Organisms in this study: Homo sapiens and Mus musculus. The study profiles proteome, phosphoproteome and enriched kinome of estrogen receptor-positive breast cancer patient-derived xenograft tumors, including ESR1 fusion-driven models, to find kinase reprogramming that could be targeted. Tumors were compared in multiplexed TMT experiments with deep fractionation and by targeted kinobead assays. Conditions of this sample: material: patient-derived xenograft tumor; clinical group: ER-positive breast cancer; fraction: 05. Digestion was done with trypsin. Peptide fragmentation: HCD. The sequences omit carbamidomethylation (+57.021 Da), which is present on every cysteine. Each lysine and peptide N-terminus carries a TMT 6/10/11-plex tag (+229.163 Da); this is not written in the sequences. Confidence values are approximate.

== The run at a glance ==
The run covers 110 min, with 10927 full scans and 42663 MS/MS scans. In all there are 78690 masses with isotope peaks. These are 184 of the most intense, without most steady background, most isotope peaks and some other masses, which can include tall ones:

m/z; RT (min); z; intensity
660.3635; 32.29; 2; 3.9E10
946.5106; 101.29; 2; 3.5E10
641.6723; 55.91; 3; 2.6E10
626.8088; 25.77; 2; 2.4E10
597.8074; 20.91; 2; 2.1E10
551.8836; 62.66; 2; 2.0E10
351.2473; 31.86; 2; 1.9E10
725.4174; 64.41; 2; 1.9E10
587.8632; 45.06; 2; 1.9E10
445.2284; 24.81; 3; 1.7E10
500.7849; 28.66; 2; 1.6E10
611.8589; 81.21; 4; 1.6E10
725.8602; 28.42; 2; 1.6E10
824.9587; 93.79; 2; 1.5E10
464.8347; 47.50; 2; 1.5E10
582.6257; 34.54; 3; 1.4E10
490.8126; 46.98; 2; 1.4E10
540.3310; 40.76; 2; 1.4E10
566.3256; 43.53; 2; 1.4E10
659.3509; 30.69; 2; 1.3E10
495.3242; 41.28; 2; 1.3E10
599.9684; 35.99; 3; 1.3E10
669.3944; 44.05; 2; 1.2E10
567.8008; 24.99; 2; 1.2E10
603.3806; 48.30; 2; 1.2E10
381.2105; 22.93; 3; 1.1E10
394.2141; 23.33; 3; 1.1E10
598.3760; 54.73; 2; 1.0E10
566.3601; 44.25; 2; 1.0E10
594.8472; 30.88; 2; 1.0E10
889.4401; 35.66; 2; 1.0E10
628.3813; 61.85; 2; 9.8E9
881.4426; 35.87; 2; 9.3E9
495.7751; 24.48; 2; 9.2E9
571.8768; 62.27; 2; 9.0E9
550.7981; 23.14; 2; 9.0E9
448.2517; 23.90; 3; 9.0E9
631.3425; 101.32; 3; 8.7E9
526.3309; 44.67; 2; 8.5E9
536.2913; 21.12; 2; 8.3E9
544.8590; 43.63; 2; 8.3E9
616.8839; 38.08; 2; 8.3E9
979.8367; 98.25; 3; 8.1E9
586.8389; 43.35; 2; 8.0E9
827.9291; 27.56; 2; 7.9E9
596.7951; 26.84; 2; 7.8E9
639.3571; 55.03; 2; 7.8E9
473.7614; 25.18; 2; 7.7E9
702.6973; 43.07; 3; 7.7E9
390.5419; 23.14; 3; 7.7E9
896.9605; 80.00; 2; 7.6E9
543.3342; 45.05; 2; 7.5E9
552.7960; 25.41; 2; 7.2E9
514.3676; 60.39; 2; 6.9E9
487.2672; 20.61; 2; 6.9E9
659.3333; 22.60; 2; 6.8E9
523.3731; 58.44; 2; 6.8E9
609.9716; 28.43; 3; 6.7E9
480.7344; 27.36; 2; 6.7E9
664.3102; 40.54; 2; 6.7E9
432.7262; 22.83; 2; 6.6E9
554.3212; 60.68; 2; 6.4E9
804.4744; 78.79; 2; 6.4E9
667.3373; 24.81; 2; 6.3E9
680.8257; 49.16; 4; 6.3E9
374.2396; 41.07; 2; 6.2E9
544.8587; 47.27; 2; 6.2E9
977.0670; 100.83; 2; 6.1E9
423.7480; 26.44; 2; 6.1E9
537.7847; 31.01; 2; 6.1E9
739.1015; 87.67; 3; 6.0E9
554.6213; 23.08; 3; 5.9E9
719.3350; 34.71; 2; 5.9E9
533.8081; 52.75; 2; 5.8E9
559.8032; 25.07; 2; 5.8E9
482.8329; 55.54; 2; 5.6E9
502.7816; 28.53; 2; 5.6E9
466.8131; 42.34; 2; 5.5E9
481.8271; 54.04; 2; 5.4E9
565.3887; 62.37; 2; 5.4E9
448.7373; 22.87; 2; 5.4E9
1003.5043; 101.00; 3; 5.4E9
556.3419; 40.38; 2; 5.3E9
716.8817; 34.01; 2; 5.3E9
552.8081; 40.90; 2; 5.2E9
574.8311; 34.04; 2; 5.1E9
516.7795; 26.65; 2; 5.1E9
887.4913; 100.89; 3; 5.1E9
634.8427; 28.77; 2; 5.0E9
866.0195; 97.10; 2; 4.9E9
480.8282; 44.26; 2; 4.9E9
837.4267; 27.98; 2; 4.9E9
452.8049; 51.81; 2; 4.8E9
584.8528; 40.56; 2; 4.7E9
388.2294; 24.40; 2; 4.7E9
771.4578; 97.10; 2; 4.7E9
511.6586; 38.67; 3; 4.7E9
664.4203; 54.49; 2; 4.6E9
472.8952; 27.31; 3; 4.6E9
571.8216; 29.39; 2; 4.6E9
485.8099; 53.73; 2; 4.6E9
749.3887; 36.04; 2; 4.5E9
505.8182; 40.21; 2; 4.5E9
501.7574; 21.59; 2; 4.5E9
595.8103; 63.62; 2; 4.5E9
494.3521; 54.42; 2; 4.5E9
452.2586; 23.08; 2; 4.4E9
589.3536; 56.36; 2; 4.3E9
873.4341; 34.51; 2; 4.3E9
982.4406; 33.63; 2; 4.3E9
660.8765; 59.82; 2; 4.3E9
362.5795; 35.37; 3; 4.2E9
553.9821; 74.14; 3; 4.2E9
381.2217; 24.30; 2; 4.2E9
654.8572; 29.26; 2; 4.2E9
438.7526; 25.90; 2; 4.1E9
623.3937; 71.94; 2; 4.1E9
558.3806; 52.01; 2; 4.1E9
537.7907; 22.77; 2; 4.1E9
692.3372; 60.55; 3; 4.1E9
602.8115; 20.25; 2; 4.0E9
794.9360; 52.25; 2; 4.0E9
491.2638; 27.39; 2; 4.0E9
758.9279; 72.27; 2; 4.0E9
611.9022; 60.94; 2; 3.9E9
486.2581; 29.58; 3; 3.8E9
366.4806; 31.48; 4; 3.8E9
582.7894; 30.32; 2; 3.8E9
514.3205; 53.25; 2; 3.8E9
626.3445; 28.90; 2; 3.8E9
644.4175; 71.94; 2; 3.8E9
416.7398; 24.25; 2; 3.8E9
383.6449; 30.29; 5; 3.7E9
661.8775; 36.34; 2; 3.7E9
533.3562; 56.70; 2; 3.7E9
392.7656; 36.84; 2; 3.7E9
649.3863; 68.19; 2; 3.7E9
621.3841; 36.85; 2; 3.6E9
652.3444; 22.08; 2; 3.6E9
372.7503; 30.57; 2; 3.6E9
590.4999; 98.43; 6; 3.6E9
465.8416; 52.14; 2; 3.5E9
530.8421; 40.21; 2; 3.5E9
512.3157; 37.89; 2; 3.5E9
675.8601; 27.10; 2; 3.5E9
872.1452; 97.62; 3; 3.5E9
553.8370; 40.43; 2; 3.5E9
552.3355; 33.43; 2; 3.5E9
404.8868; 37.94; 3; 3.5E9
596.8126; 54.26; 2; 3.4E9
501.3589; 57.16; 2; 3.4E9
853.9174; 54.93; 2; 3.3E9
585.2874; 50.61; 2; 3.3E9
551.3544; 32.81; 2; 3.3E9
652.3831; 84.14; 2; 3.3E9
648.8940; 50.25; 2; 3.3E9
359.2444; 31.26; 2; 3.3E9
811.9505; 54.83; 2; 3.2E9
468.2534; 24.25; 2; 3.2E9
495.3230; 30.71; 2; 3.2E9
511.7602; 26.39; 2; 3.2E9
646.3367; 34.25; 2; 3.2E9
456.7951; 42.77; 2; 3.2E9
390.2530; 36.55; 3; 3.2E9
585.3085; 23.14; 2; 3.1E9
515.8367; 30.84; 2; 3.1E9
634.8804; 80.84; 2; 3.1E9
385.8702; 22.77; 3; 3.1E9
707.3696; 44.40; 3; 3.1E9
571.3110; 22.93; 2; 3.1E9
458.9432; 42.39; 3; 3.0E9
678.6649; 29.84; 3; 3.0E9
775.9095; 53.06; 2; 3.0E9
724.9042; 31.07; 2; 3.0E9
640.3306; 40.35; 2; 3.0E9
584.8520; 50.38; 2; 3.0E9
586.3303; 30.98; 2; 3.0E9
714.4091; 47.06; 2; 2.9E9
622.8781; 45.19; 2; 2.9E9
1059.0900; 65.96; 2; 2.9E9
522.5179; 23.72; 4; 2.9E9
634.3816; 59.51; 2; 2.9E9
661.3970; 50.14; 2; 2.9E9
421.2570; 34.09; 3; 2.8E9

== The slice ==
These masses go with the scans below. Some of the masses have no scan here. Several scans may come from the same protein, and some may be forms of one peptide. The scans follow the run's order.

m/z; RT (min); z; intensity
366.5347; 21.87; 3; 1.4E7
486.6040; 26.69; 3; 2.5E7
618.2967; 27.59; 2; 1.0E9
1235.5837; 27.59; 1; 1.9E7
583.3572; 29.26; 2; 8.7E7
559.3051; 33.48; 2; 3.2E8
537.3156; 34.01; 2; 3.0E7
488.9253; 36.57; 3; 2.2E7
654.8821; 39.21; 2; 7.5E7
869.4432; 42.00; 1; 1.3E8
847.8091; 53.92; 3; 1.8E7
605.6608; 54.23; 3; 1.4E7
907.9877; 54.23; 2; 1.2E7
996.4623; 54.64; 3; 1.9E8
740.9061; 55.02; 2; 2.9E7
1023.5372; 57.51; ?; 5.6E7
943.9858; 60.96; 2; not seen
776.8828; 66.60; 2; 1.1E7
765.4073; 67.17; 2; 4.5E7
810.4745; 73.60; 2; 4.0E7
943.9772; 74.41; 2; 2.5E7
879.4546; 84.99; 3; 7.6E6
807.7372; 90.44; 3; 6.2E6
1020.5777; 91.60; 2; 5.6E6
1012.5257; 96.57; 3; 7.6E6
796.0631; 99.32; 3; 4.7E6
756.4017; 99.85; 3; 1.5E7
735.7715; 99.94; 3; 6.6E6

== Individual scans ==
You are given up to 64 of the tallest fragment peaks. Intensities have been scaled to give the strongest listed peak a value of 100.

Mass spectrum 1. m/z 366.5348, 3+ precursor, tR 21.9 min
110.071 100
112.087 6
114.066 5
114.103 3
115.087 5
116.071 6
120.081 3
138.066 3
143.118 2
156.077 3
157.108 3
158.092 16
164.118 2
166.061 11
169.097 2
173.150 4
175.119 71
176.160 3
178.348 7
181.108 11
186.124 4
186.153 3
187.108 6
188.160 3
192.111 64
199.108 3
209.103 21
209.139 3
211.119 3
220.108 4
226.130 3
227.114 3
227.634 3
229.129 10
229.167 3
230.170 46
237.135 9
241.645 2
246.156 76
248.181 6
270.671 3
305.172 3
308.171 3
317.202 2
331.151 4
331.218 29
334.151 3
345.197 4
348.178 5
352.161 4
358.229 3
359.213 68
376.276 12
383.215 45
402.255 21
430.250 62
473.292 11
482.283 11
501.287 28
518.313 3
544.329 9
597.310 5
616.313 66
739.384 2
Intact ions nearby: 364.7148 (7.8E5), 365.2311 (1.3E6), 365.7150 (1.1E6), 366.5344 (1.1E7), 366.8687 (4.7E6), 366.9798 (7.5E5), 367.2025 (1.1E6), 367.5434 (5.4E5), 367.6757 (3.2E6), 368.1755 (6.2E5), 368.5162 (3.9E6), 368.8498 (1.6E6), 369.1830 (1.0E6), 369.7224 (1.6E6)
Fragment assignments: 110.071 [H immonium] | 246.156 [y2] | 175.119 [y1] | 359.213 [b1] | 616.313 [b4] | 192.111 [y3++] | 430.250 [b2] | 230.170 [tag ion] | 383.215 [y3] | 331.218 [a1] | 501.287 [b3] | 209.103 [int. HA] | 402.255 [a2] | 158.092 [y1-NH3] | 473.292 [a3] | 482.283 [y4] | 181.108 [int. HA-CO] | 229.129 [y2-NH3] | 237.135 [int. VH] | 112.087 [R-NH3 immonium] | 597.310 [y5] | 352.161 [int. DVH] | 209.139 [int. VH-CO] | 308.171 [int. VHA] | 157.108 [y1-H2O] | 241.645 [y4++] | 739.384 [y7]
Best candidate: EAADVHAR (prob. 99%)

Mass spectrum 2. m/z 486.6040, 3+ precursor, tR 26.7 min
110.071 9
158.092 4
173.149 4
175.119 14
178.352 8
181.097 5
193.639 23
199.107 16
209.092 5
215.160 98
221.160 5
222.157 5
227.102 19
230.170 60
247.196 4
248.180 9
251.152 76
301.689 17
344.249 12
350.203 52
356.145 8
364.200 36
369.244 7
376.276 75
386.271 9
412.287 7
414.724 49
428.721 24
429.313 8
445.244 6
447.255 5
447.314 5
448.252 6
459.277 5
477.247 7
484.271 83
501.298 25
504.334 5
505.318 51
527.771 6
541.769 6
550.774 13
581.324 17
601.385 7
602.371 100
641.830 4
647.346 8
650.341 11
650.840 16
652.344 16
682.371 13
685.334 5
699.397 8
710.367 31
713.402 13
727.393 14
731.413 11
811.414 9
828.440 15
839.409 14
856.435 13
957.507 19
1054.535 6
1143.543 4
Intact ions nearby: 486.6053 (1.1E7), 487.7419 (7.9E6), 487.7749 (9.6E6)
Fragment assignments: 602.371 [y3] | 484.271 [b2-NH3] | 251.152 [b2++] | 376.276 [y1] | 230.170 [tag ion] | 505.318 [y2] | 364.200 [b4++] | 710.367 [b4-NH3] | 501.298 [b2] | 428.721 [b5++] | 193.639 [b1++] | 227.102 [int. PE] | 957.507 [y6] | 301.689 [y3++] | 581.324 [b3-NH3] | 199.107 [int. PE-CO] | 828.440 [a5] | 727.393 [b4] | 839.409 [b5-NH3] | 856.435 [b5] | 713.402 [y4-H2O] | 731.413 [y4] | 386.271 [b1] | 356.145 [int. PEE] | 699.397 [a4] | 477.247 [b6++] | 527.771 [y7-H2O++] | 541.769 [b7++] | 209.092 [int. PE-H2O]
Best candidate: RDPEEPEK (prob. 99%)

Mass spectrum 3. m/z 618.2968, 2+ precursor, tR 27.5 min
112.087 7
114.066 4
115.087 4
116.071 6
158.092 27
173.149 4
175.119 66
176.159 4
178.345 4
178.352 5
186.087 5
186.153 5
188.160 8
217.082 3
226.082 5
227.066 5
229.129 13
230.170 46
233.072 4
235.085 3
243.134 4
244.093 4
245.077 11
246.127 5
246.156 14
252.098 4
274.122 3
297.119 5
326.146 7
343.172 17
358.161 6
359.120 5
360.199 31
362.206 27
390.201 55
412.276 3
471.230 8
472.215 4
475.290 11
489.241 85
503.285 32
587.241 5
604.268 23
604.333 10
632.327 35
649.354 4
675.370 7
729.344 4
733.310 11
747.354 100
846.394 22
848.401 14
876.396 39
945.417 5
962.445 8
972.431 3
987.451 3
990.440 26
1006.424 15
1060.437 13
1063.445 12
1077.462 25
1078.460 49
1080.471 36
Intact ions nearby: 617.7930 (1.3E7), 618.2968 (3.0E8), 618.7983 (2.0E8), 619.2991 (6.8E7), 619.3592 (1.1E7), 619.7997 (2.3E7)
Fragment assignments: 747.354 [b4] | 489.241 [y4] | 175.119 [y1] | 390.201 [b1] | 230.170 [tag ion] | 876.396 [b5] | 632.327 [b3] | 503.285 [b2] | 360.199 [y3] | 362.206 [a1] | 158.092 [y1-NH3] | 990.440 [b6] | 604.268 [y5] | 846.394 [y7] | 343.172 [y3-NH3] | 246.156 [y2] | 848.401 [a5] | 229.129 [y2-NH3] | 475.290 [a2] | 245.077 [int. ED] | 733.310 [y6] | 604.333 [a3] | 962.445 [a6] | 471.230 [y4-H2O] | 112.087 [R-NH3 immonium] | 358.161 [int. LED] | 226.082 [int. EN-H2O] | 186.087 [int. NA] | 359.120 [int. DEN] | 587.241 [y5-NH3] | 227.066 [int. ED-H2O] | 472.215 [y4-NH3] | 729.344 [b4-H2O] | 244.093 [int. EN] | 243.134 [int. LE] | 217.082 [int. ED-CO] | 972.431 [b6-H2O]
Best candidate: CLEDENAR (prob. 99%)

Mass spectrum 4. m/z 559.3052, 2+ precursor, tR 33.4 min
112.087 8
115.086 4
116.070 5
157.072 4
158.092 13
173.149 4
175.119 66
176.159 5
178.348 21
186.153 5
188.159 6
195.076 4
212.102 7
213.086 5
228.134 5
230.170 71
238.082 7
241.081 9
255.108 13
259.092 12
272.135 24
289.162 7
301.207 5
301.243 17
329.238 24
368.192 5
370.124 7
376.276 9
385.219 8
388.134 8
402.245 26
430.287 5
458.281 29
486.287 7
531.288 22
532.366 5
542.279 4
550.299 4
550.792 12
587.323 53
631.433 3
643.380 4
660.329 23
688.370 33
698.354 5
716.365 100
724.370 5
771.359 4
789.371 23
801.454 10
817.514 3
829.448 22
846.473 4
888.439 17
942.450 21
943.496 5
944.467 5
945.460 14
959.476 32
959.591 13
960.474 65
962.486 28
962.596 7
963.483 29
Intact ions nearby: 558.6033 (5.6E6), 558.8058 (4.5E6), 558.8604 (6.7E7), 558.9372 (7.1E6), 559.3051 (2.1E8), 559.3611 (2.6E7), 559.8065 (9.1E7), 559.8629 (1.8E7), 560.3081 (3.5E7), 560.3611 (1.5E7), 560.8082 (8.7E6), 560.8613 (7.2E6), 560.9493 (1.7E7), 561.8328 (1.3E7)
Fragment assignments: 716.365 [b4] | 230.170 [tag ion] | 175.119 [y1] | 587.323 [b3] | 688.370 [a4] | 458.281 [b2] | 402.245 [y3] | 329.238 [b1] | 272.135 [y2-NH3] | 789.371 [y6] | 660.329 [y5] | 829.448 [b5] | 531.288 [y4] | 301.243 [a1] | 158.092 [y1-NH3] | 550.792 [precursor-NH3++] | 259.092 [int. EE] | 801.454 [a5] | 241.081 [int. EE-H2O] | 388.134 [int. EEE] | 385.219 [y3-NH3] | 112.087 [R-NH3 immonium] | 289.162 [y2] | 370.124 [int. EEE-H2O] | 698.354 [b4-H2O] | 228.134 [int. LN] | 430.287 [a2] | 943.496 [b6] | 771.359 [y6-H2O] | 550.299 [precursor-H2O++]
Best candidate: VEEELNR (prob. 99%)

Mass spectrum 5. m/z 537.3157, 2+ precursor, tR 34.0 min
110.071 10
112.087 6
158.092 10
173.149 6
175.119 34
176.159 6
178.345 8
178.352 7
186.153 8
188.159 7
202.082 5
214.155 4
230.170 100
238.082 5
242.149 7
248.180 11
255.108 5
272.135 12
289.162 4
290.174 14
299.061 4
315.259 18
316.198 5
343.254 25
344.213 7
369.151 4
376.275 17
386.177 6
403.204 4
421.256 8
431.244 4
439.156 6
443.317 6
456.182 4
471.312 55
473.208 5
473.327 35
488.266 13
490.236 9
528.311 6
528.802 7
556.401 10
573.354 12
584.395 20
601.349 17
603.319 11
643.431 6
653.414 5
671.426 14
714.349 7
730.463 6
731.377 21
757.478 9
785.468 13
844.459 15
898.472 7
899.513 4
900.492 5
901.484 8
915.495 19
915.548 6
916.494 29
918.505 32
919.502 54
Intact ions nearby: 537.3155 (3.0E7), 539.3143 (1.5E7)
Fragment assignments: 230.170 [tag ion] | 471.312 [b2] | 175.119 [y1] | 343.254 [b1] | 731.377 [y6] | 584.395 [b3] | 315.259 [a1] | 671.426 [b4] | 785.468 [b5] | 272.135 [y2-NH3] | 603.319 [y5] | 158.092 [y1-NH3] | 556.401 [a3] | 490.236 [y4] | 757.478 [a5] | 528.802 [precursor-NH3++] | 714.349 [y6-NH3] | 528.311 [precursor-H2O++] | 112.087 [R-NH3 immonium] | 643.431 [a4] | 443.317 [a2] | 386.177 [y3-NH3] | 653.414 [b4-H2O] | 473.208 [y4-NH3] | 899.513 [b6] | 289.162 [y2] | 403.204 [y3]
Best candidate: LQISNNR (prob. 99%)

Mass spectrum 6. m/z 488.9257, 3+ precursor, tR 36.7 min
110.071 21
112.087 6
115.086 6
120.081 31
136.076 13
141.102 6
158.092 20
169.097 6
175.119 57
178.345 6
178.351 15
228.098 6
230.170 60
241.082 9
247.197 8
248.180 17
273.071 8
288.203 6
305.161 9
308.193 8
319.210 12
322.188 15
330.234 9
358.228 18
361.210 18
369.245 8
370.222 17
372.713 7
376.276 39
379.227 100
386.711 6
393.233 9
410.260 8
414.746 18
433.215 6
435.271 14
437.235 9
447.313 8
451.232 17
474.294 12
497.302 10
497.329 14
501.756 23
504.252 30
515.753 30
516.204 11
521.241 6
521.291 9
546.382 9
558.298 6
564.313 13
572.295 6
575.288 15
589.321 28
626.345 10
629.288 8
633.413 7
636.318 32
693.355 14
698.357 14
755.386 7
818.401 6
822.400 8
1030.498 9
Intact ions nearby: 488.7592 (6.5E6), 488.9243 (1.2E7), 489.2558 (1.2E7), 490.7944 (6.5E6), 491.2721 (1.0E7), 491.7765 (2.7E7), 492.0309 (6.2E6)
Fragment assignments: 230.170 [tag ion] | 175.119 [y1] | 120.081 [F immonium] | 515.753 [b6++] | 158.092 [y1-NH3] | 451.232 [b5++] | 322.188 [y2] | 435.271 [y3] | 693.355 [y5] | 564.313 [y4] | 626.345 [b3-NH3] | 497.302 [b2-NH3] | 305.161 [y2-NH3] | 1030.498 [b6] | 822.400 [y6] | 755.386 [b4-NH3] | 386.711 [b4++] | 572.295 [b7++] | 112.087 [R-NH3 immonium]
Best candidate: RQEEEELFR (prob. 99%)

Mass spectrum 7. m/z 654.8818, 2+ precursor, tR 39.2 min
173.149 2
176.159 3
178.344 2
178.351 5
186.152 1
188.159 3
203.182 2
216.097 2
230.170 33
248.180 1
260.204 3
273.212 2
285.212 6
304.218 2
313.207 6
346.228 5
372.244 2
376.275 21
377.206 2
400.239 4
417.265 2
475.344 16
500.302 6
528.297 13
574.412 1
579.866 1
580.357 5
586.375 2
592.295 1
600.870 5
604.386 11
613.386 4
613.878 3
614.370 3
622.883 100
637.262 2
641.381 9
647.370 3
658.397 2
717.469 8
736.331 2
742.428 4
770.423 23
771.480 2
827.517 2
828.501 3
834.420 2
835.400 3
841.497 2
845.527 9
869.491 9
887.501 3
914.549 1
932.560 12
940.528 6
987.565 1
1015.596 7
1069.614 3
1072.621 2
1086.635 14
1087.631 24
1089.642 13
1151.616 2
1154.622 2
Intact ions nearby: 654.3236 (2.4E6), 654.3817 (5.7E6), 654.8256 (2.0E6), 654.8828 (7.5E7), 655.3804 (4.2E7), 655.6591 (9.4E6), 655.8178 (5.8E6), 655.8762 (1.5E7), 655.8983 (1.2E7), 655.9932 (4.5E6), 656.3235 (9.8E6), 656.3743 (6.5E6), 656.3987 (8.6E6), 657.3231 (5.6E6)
Fragment assignments: 622.883 [precursor-CH4SO++] | 230.170 [tag ion] | 770.423 [b5-CH4SO] | 376.275 [y1] | 475.344 [y2] | 528.297 [b3-CH4SO] | 932.560 [y6] | 604.386 [y3] | 845.527 [y5] | 641.381 [b4-CH4SO] | 869.491 [b6-CH4SO] | 717.469 [y4] | 400.239 [b2-CH4SO] | 828.501 [y5-NH3] | 377.206 [b1] | 827.517 [y5-H2O] | 586.375 [y3-H2O] | 834.420 [b5] | 592.295 [b3] | 914.549 [y6-H2O]
Best candidate: M[+15.9949]SQLEVK (prob. 99%)

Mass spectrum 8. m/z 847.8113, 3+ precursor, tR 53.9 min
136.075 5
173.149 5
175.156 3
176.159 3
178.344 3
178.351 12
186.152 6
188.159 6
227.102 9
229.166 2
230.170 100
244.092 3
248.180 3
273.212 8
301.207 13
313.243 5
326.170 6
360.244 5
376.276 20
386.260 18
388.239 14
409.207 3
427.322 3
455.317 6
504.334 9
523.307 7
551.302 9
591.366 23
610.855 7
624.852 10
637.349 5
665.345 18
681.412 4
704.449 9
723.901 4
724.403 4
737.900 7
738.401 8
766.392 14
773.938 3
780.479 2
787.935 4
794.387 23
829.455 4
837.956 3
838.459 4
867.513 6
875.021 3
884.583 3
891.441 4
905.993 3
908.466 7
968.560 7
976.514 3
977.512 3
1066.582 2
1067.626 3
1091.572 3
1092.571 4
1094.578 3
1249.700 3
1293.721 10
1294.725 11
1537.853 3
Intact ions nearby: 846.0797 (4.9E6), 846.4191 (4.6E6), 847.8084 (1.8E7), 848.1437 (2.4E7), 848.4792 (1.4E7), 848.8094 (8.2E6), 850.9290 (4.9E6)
Fragment assignments: 230.170 [tag ion] | 591.366 [y3] | 794.387 [b5] | 376.276 [y1] | 665.345 [b4] | 388.239 [b2] | 766.392 [a5] | 301.207 [b1] | 1294.725 [y9 isotope] | 1293.721 [y9] | 624.852 [b7++] | 551.302 [b3] | 704.449 [y4] | 227.102 [int. EP] | 504.334 [y2] | 738.401 [b9++ isotope] | 273.212 [a1] | 737.900 [b9++] | 968.560 [y6] | 523.307 [a3] | 455.317 [int. PK] | 867.513 [y5] | 326.170 [int. PEV] | 136.075 [Y immonium] | 360.244 [a2] | 637.349 [a4] | 838.459 [b11++ isotope] | 681.412 [int. EPKP] | 891.441 [b6] | 427.322 [int. PK-CO] | 837.956 [b11++] | 1067.626 [y7] | 244.092 [int. NE] | 780.479 [int. PKPEV]
Best candidate: ASYNEPKPEVTYISQK (prob. 99%)

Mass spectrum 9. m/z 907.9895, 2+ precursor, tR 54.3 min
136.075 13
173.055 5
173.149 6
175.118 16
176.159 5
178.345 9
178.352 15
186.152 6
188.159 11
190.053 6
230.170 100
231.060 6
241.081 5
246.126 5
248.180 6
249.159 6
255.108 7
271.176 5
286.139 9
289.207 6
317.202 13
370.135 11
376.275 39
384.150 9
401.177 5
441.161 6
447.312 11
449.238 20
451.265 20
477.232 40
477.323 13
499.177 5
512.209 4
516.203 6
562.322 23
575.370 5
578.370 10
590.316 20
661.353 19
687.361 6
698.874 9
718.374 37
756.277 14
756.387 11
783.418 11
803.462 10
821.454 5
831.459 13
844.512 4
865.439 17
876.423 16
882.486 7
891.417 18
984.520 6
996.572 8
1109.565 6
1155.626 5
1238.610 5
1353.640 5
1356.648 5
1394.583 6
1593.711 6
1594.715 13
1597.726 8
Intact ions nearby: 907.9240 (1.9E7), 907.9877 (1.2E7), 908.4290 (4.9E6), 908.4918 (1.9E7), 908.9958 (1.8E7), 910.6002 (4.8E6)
Fragment assignments: 230.170 [tag ion] | 477.232 [b2] | 376.275 [y1] | 718.374 [b5] | 562.322 [a3] | 449.238 [a2] | 590.316 [b3] | 661.353 [b4] | 317.202 [b1] | 831.459 [b6] | 477.323 [y2] | 136.075 [Y immonium] | 578.370 [y3] | 803.462 [a6] | 984.520 [y6] | 289.207 [a1] | 821.454 [y5]
Best candidate: SCIAGIYNETTK (prob. 99%)

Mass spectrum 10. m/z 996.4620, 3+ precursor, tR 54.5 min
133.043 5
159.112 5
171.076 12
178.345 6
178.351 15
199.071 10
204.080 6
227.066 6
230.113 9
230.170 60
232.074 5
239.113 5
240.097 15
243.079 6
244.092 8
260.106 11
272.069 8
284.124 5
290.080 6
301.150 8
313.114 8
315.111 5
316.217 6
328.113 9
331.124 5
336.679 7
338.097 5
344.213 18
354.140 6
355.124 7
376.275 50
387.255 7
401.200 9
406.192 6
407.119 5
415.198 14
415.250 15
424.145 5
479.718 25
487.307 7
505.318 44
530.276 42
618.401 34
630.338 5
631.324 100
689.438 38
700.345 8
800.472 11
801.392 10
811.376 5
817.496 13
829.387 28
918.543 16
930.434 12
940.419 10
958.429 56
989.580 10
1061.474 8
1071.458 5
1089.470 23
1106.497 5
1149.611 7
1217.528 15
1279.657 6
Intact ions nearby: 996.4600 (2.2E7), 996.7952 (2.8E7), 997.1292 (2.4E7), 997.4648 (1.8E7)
Fragment assignments: no assignments
Best candidate: unidentified

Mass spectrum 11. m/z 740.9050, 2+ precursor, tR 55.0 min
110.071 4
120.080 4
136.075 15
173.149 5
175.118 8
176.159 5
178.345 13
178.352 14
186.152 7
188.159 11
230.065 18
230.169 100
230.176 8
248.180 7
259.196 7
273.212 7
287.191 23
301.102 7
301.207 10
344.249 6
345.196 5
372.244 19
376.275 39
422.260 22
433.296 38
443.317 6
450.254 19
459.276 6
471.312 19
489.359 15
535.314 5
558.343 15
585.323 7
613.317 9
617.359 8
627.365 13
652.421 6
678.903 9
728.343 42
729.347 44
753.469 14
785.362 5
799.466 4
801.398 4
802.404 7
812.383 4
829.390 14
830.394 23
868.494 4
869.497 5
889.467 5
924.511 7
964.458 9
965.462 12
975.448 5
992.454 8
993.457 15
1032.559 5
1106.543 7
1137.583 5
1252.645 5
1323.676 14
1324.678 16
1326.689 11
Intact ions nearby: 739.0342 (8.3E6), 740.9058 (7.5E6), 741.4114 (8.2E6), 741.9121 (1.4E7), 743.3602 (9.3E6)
Fragment assignments: 230.169 [tag ion] | 728.343 [b4] | 376.275 [y1] | 287.191 [b1] | 422.260 [a2] | 450.254 [b2] | 136.075 [Y immonium] | 489.359 [y2] | 753.469 [y4] | 829.390 [b5] | 964.458 [a6] | 613.317 [b3] | 992.454 [b6] | 585.323 [a3] | 259.196 [a1] | 652.421 [y3] | 869.497 [y5 isotope] | 801.398 [a5] | 868.494 [y5]
Best candidate: GYYDTYLK (prob. 99%)

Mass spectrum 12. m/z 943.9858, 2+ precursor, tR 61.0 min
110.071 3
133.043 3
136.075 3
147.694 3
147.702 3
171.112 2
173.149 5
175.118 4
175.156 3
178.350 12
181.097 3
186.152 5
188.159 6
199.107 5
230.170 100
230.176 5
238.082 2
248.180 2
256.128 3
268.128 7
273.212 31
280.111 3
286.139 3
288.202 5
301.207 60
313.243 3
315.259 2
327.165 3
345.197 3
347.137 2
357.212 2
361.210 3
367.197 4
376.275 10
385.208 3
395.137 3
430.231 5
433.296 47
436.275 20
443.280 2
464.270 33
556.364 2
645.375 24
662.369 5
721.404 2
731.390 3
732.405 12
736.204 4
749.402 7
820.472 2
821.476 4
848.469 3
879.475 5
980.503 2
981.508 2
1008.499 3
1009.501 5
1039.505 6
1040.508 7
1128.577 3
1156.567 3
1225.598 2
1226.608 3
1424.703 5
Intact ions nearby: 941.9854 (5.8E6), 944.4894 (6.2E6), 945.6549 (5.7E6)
Fragment assignments: 230.170 [tag ion] | 301.207 [b1] | 433.296 [y2] | 464.270 [b2] | 273.212 [a1] | 645.375 [y4] | 436.275 [a2] | 732.405 [y5] | 376.275 [y1] | 749.402 [b5] | 268.128 [int. PTS-H2O] | 1040.508 [y7 isotope] | 1039.505 [y7] | 662.369 [b4] | 879.475 [y6] | 199.107 [int. PT] | 136.075 [Y immonium] | 1008.499 [b7] | 848.469 [b6] | 181.097 [int. PT-H2O] | 286.139 [int. PTS] | 731.390 [b5-H2O] | 395.137 [int. CFS] | 385.208 [int. PTSV] | 133.043 [C(cam) immonium] | 721.404 [a5] | 981.508 [a7 isotope] | 820.472 [a6] | 980.503 [a7] | 171.112 [int. PT-CO] | 347.137 [int. SVC] | 1225.598 [y9]
Best candidate: AYPTSVCFSPDGK (prob. 99%)

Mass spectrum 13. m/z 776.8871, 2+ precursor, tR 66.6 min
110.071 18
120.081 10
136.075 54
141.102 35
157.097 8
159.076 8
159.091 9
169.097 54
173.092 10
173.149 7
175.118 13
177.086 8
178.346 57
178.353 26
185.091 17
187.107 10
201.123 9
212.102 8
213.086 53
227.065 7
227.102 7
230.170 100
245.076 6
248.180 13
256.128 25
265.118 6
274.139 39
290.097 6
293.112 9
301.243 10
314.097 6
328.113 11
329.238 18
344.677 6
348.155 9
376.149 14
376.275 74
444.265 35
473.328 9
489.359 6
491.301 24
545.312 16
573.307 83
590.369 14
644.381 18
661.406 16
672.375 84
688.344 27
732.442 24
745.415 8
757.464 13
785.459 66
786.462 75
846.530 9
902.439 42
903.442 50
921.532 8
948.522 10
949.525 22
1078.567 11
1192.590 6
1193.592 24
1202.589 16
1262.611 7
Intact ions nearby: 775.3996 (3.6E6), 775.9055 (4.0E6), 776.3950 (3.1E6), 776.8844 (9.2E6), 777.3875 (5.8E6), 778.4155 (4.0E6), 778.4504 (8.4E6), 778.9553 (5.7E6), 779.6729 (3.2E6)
Fragment assignments: 230.170 [tag ion] | 672.375 [b4] | 573.307 [b3] | 785.459 [b5] | 136.075 [Y immonium] | 274.139 [y3] | 444.265 [b2] | 256.128 [y3-H2O] | 329.238 [b1] | 644.381 [a4] | 545.312 [a3] | 757.464 [a5] | 301.243 [a1] | 948.522 [b6] | 159.076 [y2-H2O] | 177.086 [y2] | 1192.590 [b8]
Best candidate: VDEVLYEDSPAS (prob. 90%)

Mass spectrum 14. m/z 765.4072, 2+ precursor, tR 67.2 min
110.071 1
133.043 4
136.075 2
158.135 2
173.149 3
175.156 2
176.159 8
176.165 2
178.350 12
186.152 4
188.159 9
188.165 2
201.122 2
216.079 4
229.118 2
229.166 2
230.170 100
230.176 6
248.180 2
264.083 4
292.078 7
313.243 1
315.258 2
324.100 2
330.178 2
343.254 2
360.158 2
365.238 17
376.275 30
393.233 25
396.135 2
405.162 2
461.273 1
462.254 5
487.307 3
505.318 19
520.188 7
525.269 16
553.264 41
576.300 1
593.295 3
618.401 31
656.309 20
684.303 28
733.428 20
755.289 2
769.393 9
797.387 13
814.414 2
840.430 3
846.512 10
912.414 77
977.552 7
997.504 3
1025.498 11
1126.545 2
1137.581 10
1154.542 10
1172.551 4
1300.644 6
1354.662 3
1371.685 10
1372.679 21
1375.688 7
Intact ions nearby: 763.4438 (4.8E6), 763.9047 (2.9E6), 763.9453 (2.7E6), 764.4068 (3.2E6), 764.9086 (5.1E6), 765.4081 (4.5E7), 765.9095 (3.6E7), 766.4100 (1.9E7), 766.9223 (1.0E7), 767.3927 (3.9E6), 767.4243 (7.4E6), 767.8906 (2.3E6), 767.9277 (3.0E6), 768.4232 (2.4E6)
Fragment assignments: 230.170 [tag ion] | 912.414 [b5] | 553.264 [b2] | 618.401 [y3] | 376.275 [y1] | 684.303 [b3] | 393.233 [b1] | 733.428 [y4] | 656.309 [a3] | 505.318 [y2] | 365.238 [a1] | 525.269 [a2] | 797.387 [b4] | 1025.498 [b6] | 1137.581 [y7] | 1154.542 [b7] | 846.512 [y5] | 769.393 [a4] | 292.078 [int. CM] | 977.552 [y6] | 520.188 [int. CMID] | 264.083 [int. CM-CO] | 133.043 [C(cam) immonium] | 487.307 [y2-H2O] | 997.504 [a6] | 201.122 [int. ID-CO] | 1126.545 [a7] | 405.162 [int. CMI] | 360.158 [int. MID] | 136.075 [Y immonium] | 229.118 [int. ID]
Best candidate: YCMIDIEK (prob. 99%)

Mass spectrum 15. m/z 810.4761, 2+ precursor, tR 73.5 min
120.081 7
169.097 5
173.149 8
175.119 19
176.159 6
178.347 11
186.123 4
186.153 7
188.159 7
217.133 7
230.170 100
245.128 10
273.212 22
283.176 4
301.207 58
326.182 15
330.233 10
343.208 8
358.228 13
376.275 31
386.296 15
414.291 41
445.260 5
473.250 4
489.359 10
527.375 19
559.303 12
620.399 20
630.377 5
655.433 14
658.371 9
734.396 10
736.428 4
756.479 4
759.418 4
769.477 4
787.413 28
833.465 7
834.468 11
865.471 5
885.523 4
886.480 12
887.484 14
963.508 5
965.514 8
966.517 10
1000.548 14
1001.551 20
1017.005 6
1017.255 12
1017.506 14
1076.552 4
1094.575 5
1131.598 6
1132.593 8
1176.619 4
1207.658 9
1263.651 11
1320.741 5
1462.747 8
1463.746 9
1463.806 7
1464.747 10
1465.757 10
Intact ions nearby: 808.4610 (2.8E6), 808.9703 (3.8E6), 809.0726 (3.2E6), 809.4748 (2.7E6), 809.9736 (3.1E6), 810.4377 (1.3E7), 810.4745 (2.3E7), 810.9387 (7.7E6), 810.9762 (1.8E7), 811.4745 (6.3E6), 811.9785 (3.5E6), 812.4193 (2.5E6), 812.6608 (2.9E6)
Fragment assignments: 230.170 [tag ion] | 301.207 [b1] | 414.291 [b2] | 376.275 [y1] | 273.212 [a1] | 620.399 [y3] | 527.375 [b3] | 386.296 [a2] | 1000.548 [b7] | 655.433 [b4] | 489.359 [y2] | 1132.593 [b8 isotope] | 965.514 [y6] | 1131.598 [b8] | 1076.552 [y7-NH3] | 756.479 [b5] | 885.523 [b6]
Best candidate: AILQTEDMLK (prob. 99%)

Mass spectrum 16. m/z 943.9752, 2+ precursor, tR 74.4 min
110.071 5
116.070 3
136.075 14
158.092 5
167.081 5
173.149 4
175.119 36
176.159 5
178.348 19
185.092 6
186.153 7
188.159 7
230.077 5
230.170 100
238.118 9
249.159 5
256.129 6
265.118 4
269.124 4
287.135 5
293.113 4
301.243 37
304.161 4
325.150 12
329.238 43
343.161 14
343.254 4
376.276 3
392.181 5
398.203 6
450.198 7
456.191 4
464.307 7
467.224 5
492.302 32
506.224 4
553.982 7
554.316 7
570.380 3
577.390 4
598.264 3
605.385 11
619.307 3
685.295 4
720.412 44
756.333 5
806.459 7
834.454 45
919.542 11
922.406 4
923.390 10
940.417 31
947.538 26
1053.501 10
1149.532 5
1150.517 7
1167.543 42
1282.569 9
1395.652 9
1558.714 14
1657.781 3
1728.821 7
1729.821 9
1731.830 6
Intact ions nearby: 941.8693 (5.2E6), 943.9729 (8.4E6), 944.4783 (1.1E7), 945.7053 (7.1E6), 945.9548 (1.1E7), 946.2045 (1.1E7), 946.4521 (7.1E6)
Fragment assignments: 230.170 [tag ion] | 834.454 [b5] | 720.412 [b4] | 329.238 [b1] | 1167.543 [y10] | 301.243 [a1] | 175.119 [y1] | 492.302 [b2] | 940.417 [y8] | 947.538 [b6] | 1558.714 [y13] | 136.075 [Y immonium] | 343.161 [int. LDN] | 605.385 [b3] | 919.542 [a6] | 923.390 [y8-NH3] | 1053.501 [y9] | 1282.569 [y11] | 238.118 [int. PSA-H2O] | 1395.652 [y12] | 464.307 [a2] | 806.459 [a5] | 450.198 [y3-NH3] | 1150.517 [y10-NH3] | 256.129 [int. PSA] | 185.092 [int. PS] | 230.077 [int. DN] | 467.224 [y3] | 756.333 [y6] | 167.081 [int. PS-H2O] | 392.181 [int. YLD] | 158.092 [y1-NH3] | 1149.532 [y10-H2O] | 287.135 [y2-NH3] | 293.113 [int. YE] | 685.295 [y5] | 922.406 [y8-H2O] | 506.224 [int. YLDN] | 577.390 [a3] | 265.118 [int. YE-CO] | 304.161 [y2] | 598.264 [y4]
Best candidate: VYLDNLPSASMYER (prob. 99%)

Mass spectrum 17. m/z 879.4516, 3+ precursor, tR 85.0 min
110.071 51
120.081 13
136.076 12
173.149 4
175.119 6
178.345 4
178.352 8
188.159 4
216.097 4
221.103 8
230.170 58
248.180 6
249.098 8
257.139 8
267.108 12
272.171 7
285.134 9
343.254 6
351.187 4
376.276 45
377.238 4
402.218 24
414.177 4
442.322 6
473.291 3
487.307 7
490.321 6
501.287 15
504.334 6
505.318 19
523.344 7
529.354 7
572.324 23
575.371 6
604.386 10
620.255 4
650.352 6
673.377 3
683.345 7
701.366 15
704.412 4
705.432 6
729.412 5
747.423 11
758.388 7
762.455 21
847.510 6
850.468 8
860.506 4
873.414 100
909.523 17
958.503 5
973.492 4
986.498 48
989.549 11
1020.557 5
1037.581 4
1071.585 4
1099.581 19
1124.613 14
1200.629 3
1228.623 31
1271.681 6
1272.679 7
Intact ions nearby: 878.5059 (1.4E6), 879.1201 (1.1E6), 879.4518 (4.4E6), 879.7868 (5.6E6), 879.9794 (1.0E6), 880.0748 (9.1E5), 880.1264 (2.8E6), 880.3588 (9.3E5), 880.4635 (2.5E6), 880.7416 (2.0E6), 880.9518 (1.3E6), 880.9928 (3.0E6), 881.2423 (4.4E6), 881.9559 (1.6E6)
Fragment assignments: 873.414 [b7] | 230.170 [tag ion] | 110.071 [H immonium] | 986.498 [b8] | 376.276 [y1] | 1228.623 [b10] | 402.218 [b2] | 572.324 [b4] | 762.455 [y5] | 505.318 [y2] | 1099.581 [b9] | 909.523 [y6] | 701.366 [b5] | 501.287 [b3] | 1124.613 [y8] | 120.081 [F immonium] | 267.108 [int. EH] | 604.386 [y3] | 285.134 [int. HF] | 249.098 [int. EH-H2O] | 257.139 [int. HF-CO] | 683.345 [b11++] | 487.307 [y2-H2O] | 758.388 [b6] | 1272.679 [y9 isotope] | 705.432 [y4] | 1271.681 [y9] | 958.503 [a8] | 1020.557 [y7-NH3] | 414.177 [int. EHF] | 1037.581 [y7] | 1071.585 [a9] | 216.097 [int. SQ] | 473.291 [a3] | 1200.629 [a10]
Best candidate: GDVAEGDLIEHFSQFGTVEK (prob. 90%)

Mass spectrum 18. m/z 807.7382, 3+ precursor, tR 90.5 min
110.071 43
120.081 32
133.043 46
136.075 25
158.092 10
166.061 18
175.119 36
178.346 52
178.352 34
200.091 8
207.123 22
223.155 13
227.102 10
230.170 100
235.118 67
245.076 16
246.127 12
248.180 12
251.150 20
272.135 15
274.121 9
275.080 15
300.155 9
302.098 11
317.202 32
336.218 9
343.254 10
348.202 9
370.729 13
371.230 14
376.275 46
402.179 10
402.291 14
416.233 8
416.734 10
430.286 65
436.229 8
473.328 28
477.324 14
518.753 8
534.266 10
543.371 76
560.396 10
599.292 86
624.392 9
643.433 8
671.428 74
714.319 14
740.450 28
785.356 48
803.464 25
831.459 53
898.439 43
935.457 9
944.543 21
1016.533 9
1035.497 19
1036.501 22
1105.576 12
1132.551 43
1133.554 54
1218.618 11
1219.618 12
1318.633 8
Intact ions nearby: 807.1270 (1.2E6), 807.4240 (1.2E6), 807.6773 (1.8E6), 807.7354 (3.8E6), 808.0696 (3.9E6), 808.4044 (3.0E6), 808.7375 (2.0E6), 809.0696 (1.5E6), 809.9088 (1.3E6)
Fragment assignments: 230.170 [tag ion] | 599.292 [y4] | 543.371 [b3] | 671.428 [b4] | 235.118 [int. PH] | 430.286 [b2] | 1133.554 [y9 isotope] | 831.459 [b5] | 785.356 [y6] | 133.043 [C(cam) immonium] | 110.071 [H immonium] | 898.439 [y7] | 1132.551 [y9] | 175.119 [y1] | 120.081 [F immonium] | 317.202 [b1] | 803.464 [a5] | 136.075 [Y immonium] | 207.123 [int. PH-CO] | 1036.501 [y8 isotope] | 944.543 [b6] | 251.150 [int. HL] | 1035.497 [y8] | 275.080 [int. CN] | 272.135 [y2-NH3] | 714.319 [y5] | 402.291 [a2] | 223.155 [int. HL-CO] | 246.127 [int. CL-CO] | 1219.618 [b8 isotope] | 1218.618 [b8] | 402.179 [int. LQC] | 534.266 [int. PHLAD] | 158.092 [y1-NH3] | 274.121 [int. CL] | 348.202 [int. PHL] | 300.155 [int. LAD] | 436.229 [y3] | 643.433 [a4]
Best candidate: SILQCLCNAPHLADYFNR (prob. 99%)

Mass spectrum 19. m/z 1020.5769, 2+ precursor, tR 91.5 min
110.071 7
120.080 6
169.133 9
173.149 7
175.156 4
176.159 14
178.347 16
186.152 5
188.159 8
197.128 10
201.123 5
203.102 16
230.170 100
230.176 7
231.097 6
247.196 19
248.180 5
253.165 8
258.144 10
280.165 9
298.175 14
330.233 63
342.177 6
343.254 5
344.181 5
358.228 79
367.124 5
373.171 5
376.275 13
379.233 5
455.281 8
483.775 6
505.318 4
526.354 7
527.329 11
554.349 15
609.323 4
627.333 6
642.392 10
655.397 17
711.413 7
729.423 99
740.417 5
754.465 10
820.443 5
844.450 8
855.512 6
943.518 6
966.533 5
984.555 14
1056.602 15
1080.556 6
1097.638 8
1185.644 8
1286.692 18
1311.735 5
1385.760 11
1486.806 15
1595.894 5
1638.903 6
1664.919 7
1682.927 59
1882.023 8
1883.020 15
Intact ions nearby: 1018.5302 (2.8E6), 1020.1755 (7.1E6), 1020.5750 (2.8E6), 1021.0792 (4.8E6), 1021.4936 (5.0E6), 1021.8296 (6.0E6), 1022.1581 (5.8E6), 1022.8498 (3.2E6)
Fragment assignments: 230.170 [tag ion] | 729.423 [y7] | 358.228 [b1] | 330.233 [a1] | 1682.927 [y16] | 1286.692 [y12] | 655.397 [b4] | 203.102 [y2] | 1056.602 [y10] | 1486.806 [y14] | 554.349 [b3] | 984.555 [b7] | 298.175 [int. PVT] | 1385.760 [y13] | 642.392 [y6] | 754.465 [b5] | 197.128 [int. PV] | 258.144 [int. SGI] | 280.165 [int. PVT-H2O] | 169.133 [int. PV-CO] | 455.281 [b2] | 1185.644 [y11] | 1097.638 [b8] | 844.450 [y8] | 711.413 [y7-H2O] | 1664.919 [b14-NH3] | 526.354 [a3] | 342.177 [y3-NH3] | 943.518 [y9] | 231.097 [int. TE] | 855.512 [b6] | 627.333 [int. PVTVTE] | 201.123 [int. VT] | 373.171 [int. DSGI] | 344.181 [int. TEL] | 1311.735 [b10]
Best candidate: QPVTVTELVDSGILRPS (prob. 99%)

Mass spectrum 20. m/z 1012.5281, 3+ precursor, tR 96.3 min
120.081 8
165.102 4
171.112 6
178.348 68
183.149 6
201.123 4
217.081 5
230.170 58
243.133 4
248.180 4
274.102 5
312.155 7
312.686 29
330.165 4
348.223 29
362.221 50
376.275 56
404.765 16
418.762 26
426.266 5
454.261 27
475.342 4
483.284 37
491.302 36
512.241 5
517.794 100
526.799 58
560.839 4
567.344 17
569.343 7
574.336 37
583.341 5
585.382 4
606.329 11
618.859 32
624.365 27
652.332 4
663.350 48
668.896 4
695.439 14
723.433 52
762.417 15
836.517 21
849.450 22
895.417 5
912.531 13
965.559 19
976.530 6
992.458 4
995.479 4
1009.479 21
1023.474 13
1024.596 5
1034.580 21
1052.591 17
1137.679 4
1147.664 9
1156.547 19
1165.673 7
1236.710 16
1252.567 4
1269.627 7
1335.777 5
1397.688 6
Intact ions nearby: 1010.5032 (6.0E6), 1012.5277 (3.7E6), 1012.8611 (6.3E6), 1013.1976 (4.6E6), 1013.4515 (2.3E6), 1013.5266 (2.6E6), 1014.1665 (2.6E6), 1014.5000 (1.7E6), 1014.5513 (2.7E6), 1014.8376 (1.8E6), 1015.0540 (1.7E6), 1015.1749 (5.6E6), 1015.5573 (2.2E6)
Fragment assignments: 517.794 [b8-H2O++] | 230.170 [tag ion] | 526.799 [b8++] | 376.275 [y1] | 723.433 [b5] | 362.221 [b5++] | 663.350 [y4] | 574.336 [b9-H2O++] | 483.284 [b7++] | 491.302 [y2] | 618.859 [b10++] | 312.686 [b4++] | 624.365 [b4] | 454.261 [b2] | 418.762 [b6++] | 849.450 [y6] | 1009.479 [y7] | 1034.580 [b8-H2O] | 836.517 [b6] | 965.559 [b7] | 1156.547 [y8] | 567.344 [b3] | 1052.591 [b8] | 1236.710 [b10] | 762.417 [y5] | 695.439 [a5] | 606.329 [y3] | 1147.664 [b9-H2O] | 120.081 [F immonium] | 1269.627 [y9] | 1165.673 [b9] | 312.155 [int. IES-H2O] | 1397.688 [y11] | 171.112 [int. LG] | 583.341 [b9++] | 274.102 [int. SEG] | 217.081 [int. ES] | 1024.596 [a8] | 1335.777 [b11] | 426.266 [a2] | 1137.679 [a9] | 330.165 [int. IES] | 992.458 [y7-NH3] | 243.133 [int. IE] | 201.123 [int. SI]
Best candidate: SHLGVIESIAVSSEGALFCSVGDDK (prob. 99%)

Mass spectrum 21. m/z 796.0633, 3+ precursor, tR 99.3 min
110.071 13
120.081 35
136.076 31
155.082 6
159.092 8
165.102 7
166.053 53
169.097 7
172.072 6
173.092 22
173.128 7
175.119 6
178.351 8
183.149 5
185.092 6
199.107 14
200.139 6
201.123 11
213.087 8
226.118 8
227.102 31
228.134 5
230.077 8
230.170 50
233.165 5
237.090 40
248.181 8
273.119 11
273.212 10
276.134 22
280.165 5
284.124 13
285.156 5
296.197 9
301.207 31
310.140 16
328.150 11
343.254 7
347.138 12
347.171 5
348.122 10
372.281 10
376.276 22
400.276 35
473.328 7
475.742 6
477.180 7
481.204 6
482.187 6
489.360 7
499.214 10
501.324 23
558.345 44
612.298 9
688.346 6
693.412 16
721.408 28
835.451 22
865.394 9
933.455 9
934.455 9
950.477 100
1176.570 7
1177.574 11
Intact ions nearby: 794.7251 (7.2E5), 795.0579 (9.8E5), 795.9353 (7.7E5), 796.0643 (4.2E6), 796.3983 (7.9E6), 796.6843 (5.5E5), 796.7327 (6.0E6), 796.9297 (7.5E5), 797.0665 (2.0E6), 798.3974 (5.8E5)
Fragment assignments: 950.477 [b7] | 166.053 [y1] | 230.170 [tag ion] | 558.345 [b4] | 237.090 [y2] | 120.081 [F immonium] | 400.276 [b2] | 136.076 [Y immonium] | 227.102 [int. PE] | 301.207 [b1] | 721.408 [b5] | 501.324 [b3] | 835.451 [b6] | 173.092 [y2-CH4SO] | 276.134 [int. FQ] | 310.140 [int. PET-H2O] | 693.412 [a5] | 199.107 [int. PE-CO] | 347.138 [y3-H2O] | 201.123 [int. VT] | 328.150 [int. PET] | 273.119 [int. TGN] | 499.214 [int. PETGN] | 273.212 [a1] | 372.281 [a2] | 348.122 [y3-NH3] | 934.455 [b7-NH3 isotope] | 933.455 [b7-NH3] | 612.298 [int. PETGNI] | 230.077 [int. ND] | 213.087 [int. DP] | 473.328 [a3] | 1176.570 [b9] | 173.128 [int. VT-CO] | 172.072 [int. GN] | 200.139 [int. NI-CO] | 185.092 [int. DP-CO] | 347.171 [int. FQA] | 285.156 [int. GNI] | 228.134 [int. NI]
Best candidate: AVTGYNDPETGNIISLFQAM[+15.9949] (prob. 99%)

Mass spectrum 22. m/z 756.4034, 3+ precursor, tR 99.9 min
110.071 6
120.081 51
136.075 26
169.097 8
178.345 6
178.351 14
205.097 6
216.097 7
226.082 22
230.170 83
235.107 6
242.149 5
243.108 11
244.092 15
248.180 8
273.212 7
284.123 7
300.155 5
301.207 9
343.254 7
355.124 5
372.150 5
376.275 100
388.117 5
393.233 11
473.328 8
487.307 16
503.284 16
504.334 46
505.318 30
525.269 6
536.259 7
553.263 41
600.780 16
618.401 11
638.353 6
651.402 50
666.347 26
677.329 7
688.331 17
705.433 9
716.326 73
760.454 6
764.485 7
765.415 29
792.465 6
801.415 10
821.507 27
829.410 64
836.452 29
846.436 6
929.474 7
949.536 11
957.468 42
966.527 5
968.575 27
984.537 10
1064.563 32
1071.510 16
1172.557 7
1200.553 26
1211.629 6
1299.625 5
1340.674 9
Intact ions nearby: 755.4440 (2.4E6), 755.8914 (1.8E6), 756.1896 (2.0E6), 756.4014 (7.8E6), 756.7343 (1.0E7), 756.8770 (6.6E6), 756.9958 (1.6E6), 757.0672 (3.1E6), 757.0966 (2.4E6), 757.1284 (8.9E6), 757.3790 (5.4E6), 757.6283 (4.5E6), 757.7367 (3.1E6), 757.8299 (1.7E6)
Fragment assignments: 376.275 [y1] | 230.170 [tag ion] | 716.326 [b3] | 829.410 [b4] | 120.081 [F immonium] | 651.402 [y3] | 504.334 [y2] | 957.468 [b5] | 553.263 [b2] | 821.507 [y5] | 968.575 [y6] | 136.075 [Y immonium] | 1200.553 [b7] | 226.082 [int. NE-H2O] | 688.331 [a3] | 1071.510 [b6] | 487.307 [y2-NH3] | 244.092 [int. NE] | 393.233 [b1] | 243.108 [int. QN] | 801.415 [a4] | 216.097 [int. NE-CO] | 764.485 [y4] | 929.474 [y13-NH3++] | 1172.557 [a7] | 525.269 [a2] | 205.097 [int. FG] | 242.149 [int. LQ] | 1299.625 [b8] | 372.150 [int. QNE]
Best candidate: YCYLQNEVFGLFQK (prob. 99%)

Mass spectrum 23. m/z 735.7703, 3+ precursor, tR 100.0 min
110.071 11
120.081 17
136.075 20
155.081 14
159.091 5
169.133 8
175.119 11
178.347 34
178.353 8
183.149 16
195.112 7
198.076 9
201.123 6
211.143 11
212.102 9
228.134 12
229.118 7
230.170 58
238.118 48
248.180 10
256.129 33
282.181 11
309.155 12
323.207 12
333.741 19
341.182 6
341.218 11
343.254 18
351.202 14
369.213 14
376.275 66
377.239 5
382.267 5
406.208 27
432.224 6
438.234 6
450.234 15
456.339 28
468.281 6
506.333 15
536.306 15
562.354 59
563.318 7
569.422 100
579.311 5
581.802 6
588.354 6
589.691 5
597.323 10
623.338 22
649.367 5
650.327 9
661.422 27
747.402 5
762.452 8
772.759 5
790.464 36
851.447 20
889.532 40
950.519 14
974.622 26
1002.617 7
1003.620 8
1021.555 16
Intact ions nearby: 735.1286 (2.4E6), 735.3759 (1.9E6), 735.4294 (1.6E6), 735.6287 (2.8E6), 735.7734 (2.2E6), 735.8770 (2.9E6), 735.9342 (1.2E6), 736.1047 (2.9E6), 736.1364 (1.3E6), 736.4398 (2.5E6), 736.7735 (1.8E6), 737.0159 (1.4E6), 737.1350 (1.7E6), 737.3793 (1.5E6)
Fragment assignments: 569.422 [b3] | 376.275 [y1] | 230.170 [tag ion] | 456.339 [b2] | 406.208 [int. PPPN] | 974.622 [b7] | 623.338 [y3] | 851.447 [y5] | 343.254 [b1] | 1021.555 [y7] | 536.306 [y2] | 950.519 [y6] | 309.155 [int. PPN] | 282.181 [int. PLA]
Best candidate: LIIPPPNPLAVDLSCK (prob. 99%)

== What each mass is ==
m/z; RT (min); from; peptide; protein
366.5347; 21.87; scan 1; EAADVHAR; DSP
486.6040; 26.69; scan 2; RDPEEPEK; PPWD1
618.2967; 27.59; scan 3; CLEDENAR; DSP
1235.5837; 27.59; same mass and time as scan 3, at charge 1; CLEDENAR; DSP
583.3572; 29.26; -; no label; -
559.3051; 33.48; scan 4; VEEELNR; DSP (or a close relative)
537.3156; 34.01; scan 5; LQISNNR; DSP (or a close relative)
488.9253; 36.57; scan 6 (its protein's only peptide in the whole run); RQEEEELFR; GIGYF1 (rests on one peptide)
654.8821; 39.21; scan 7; M[+15.9949]SQLEVK; DSP
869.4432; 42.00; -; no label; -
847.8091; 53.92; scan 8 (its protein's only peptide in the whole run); ASYNEPKPEVTYISQK; TEX2 (rests on one peptide)
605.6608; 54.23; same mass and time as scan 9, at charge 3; SCIAGIYNETTK; DSP
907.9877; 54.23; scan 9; SCIAGIYNETTK; DSP
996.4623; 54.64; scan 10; no label; -
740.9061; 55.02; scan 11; GYYDTYLK; Mthfs
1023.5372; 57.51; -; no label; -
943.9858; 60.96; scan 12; AYPTSVCFSPDGK; PPWD1
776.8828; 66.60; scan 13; VDEVLYEDSPAS; Mthfs
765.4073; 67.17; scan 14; YCMIDIEK; DSP
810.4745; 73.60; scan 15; AILQTEDMLK; DSP
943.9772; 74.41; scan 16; VYLDNLPSASMYER; PPWD1
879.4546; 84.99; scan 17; GDVAEGDLIEHFSQFGTVEK; HNRNPA0
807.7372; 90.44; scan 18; SILQCLCNAPHLADYFNR; USP8
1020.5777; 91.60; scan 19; QPVTVTELVDSGILRPS; DSP
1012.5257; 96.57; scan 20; SHLGVIESIAVSSEGALFCSVGDDK; PPWD1
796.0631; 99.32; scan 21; AVTGYNDPETGNIISLFQAM[+15.9949]; DSP
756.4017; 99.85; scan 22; YCYLQNEVFGLFQK; DSP
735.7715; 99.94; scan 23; LIIPPPNPLAVDLSCK; DSP

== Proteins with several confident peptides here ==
- Scans 1, 3, 4, 5, 7, 9, 14, 15, 19, 21, 22 and 23: 12 peptides of Desmoplakin (DSP, P15924). These scans cover residues 316-322, 510-525, 552-559, 739-752, 776-785, 995-1002, 1499-1506, 1573-1579, 1756-1762, 2215-2231, 2258-2269 and 2335-2354 of its 2871 residues. 2 of the peptides could also come from a close relative.
- Scans 2, 12, 16 and 20: 4 peptides of Peptidylprolyl isomerase domain and WD repeat-containing protein 1 (PPWD1, Q96BP3). These scans cover residues 17-24, 72-85, 131-155 and 281-293 of its 646 residues.
- Scans 11 and 13: 2 peptides of 5-formyltetrahydrofolate cyclo-ligase (Mthfs, Q9D110, Mus musculus). These scans cover residues 151-158 and 192-203 of its 203 residues.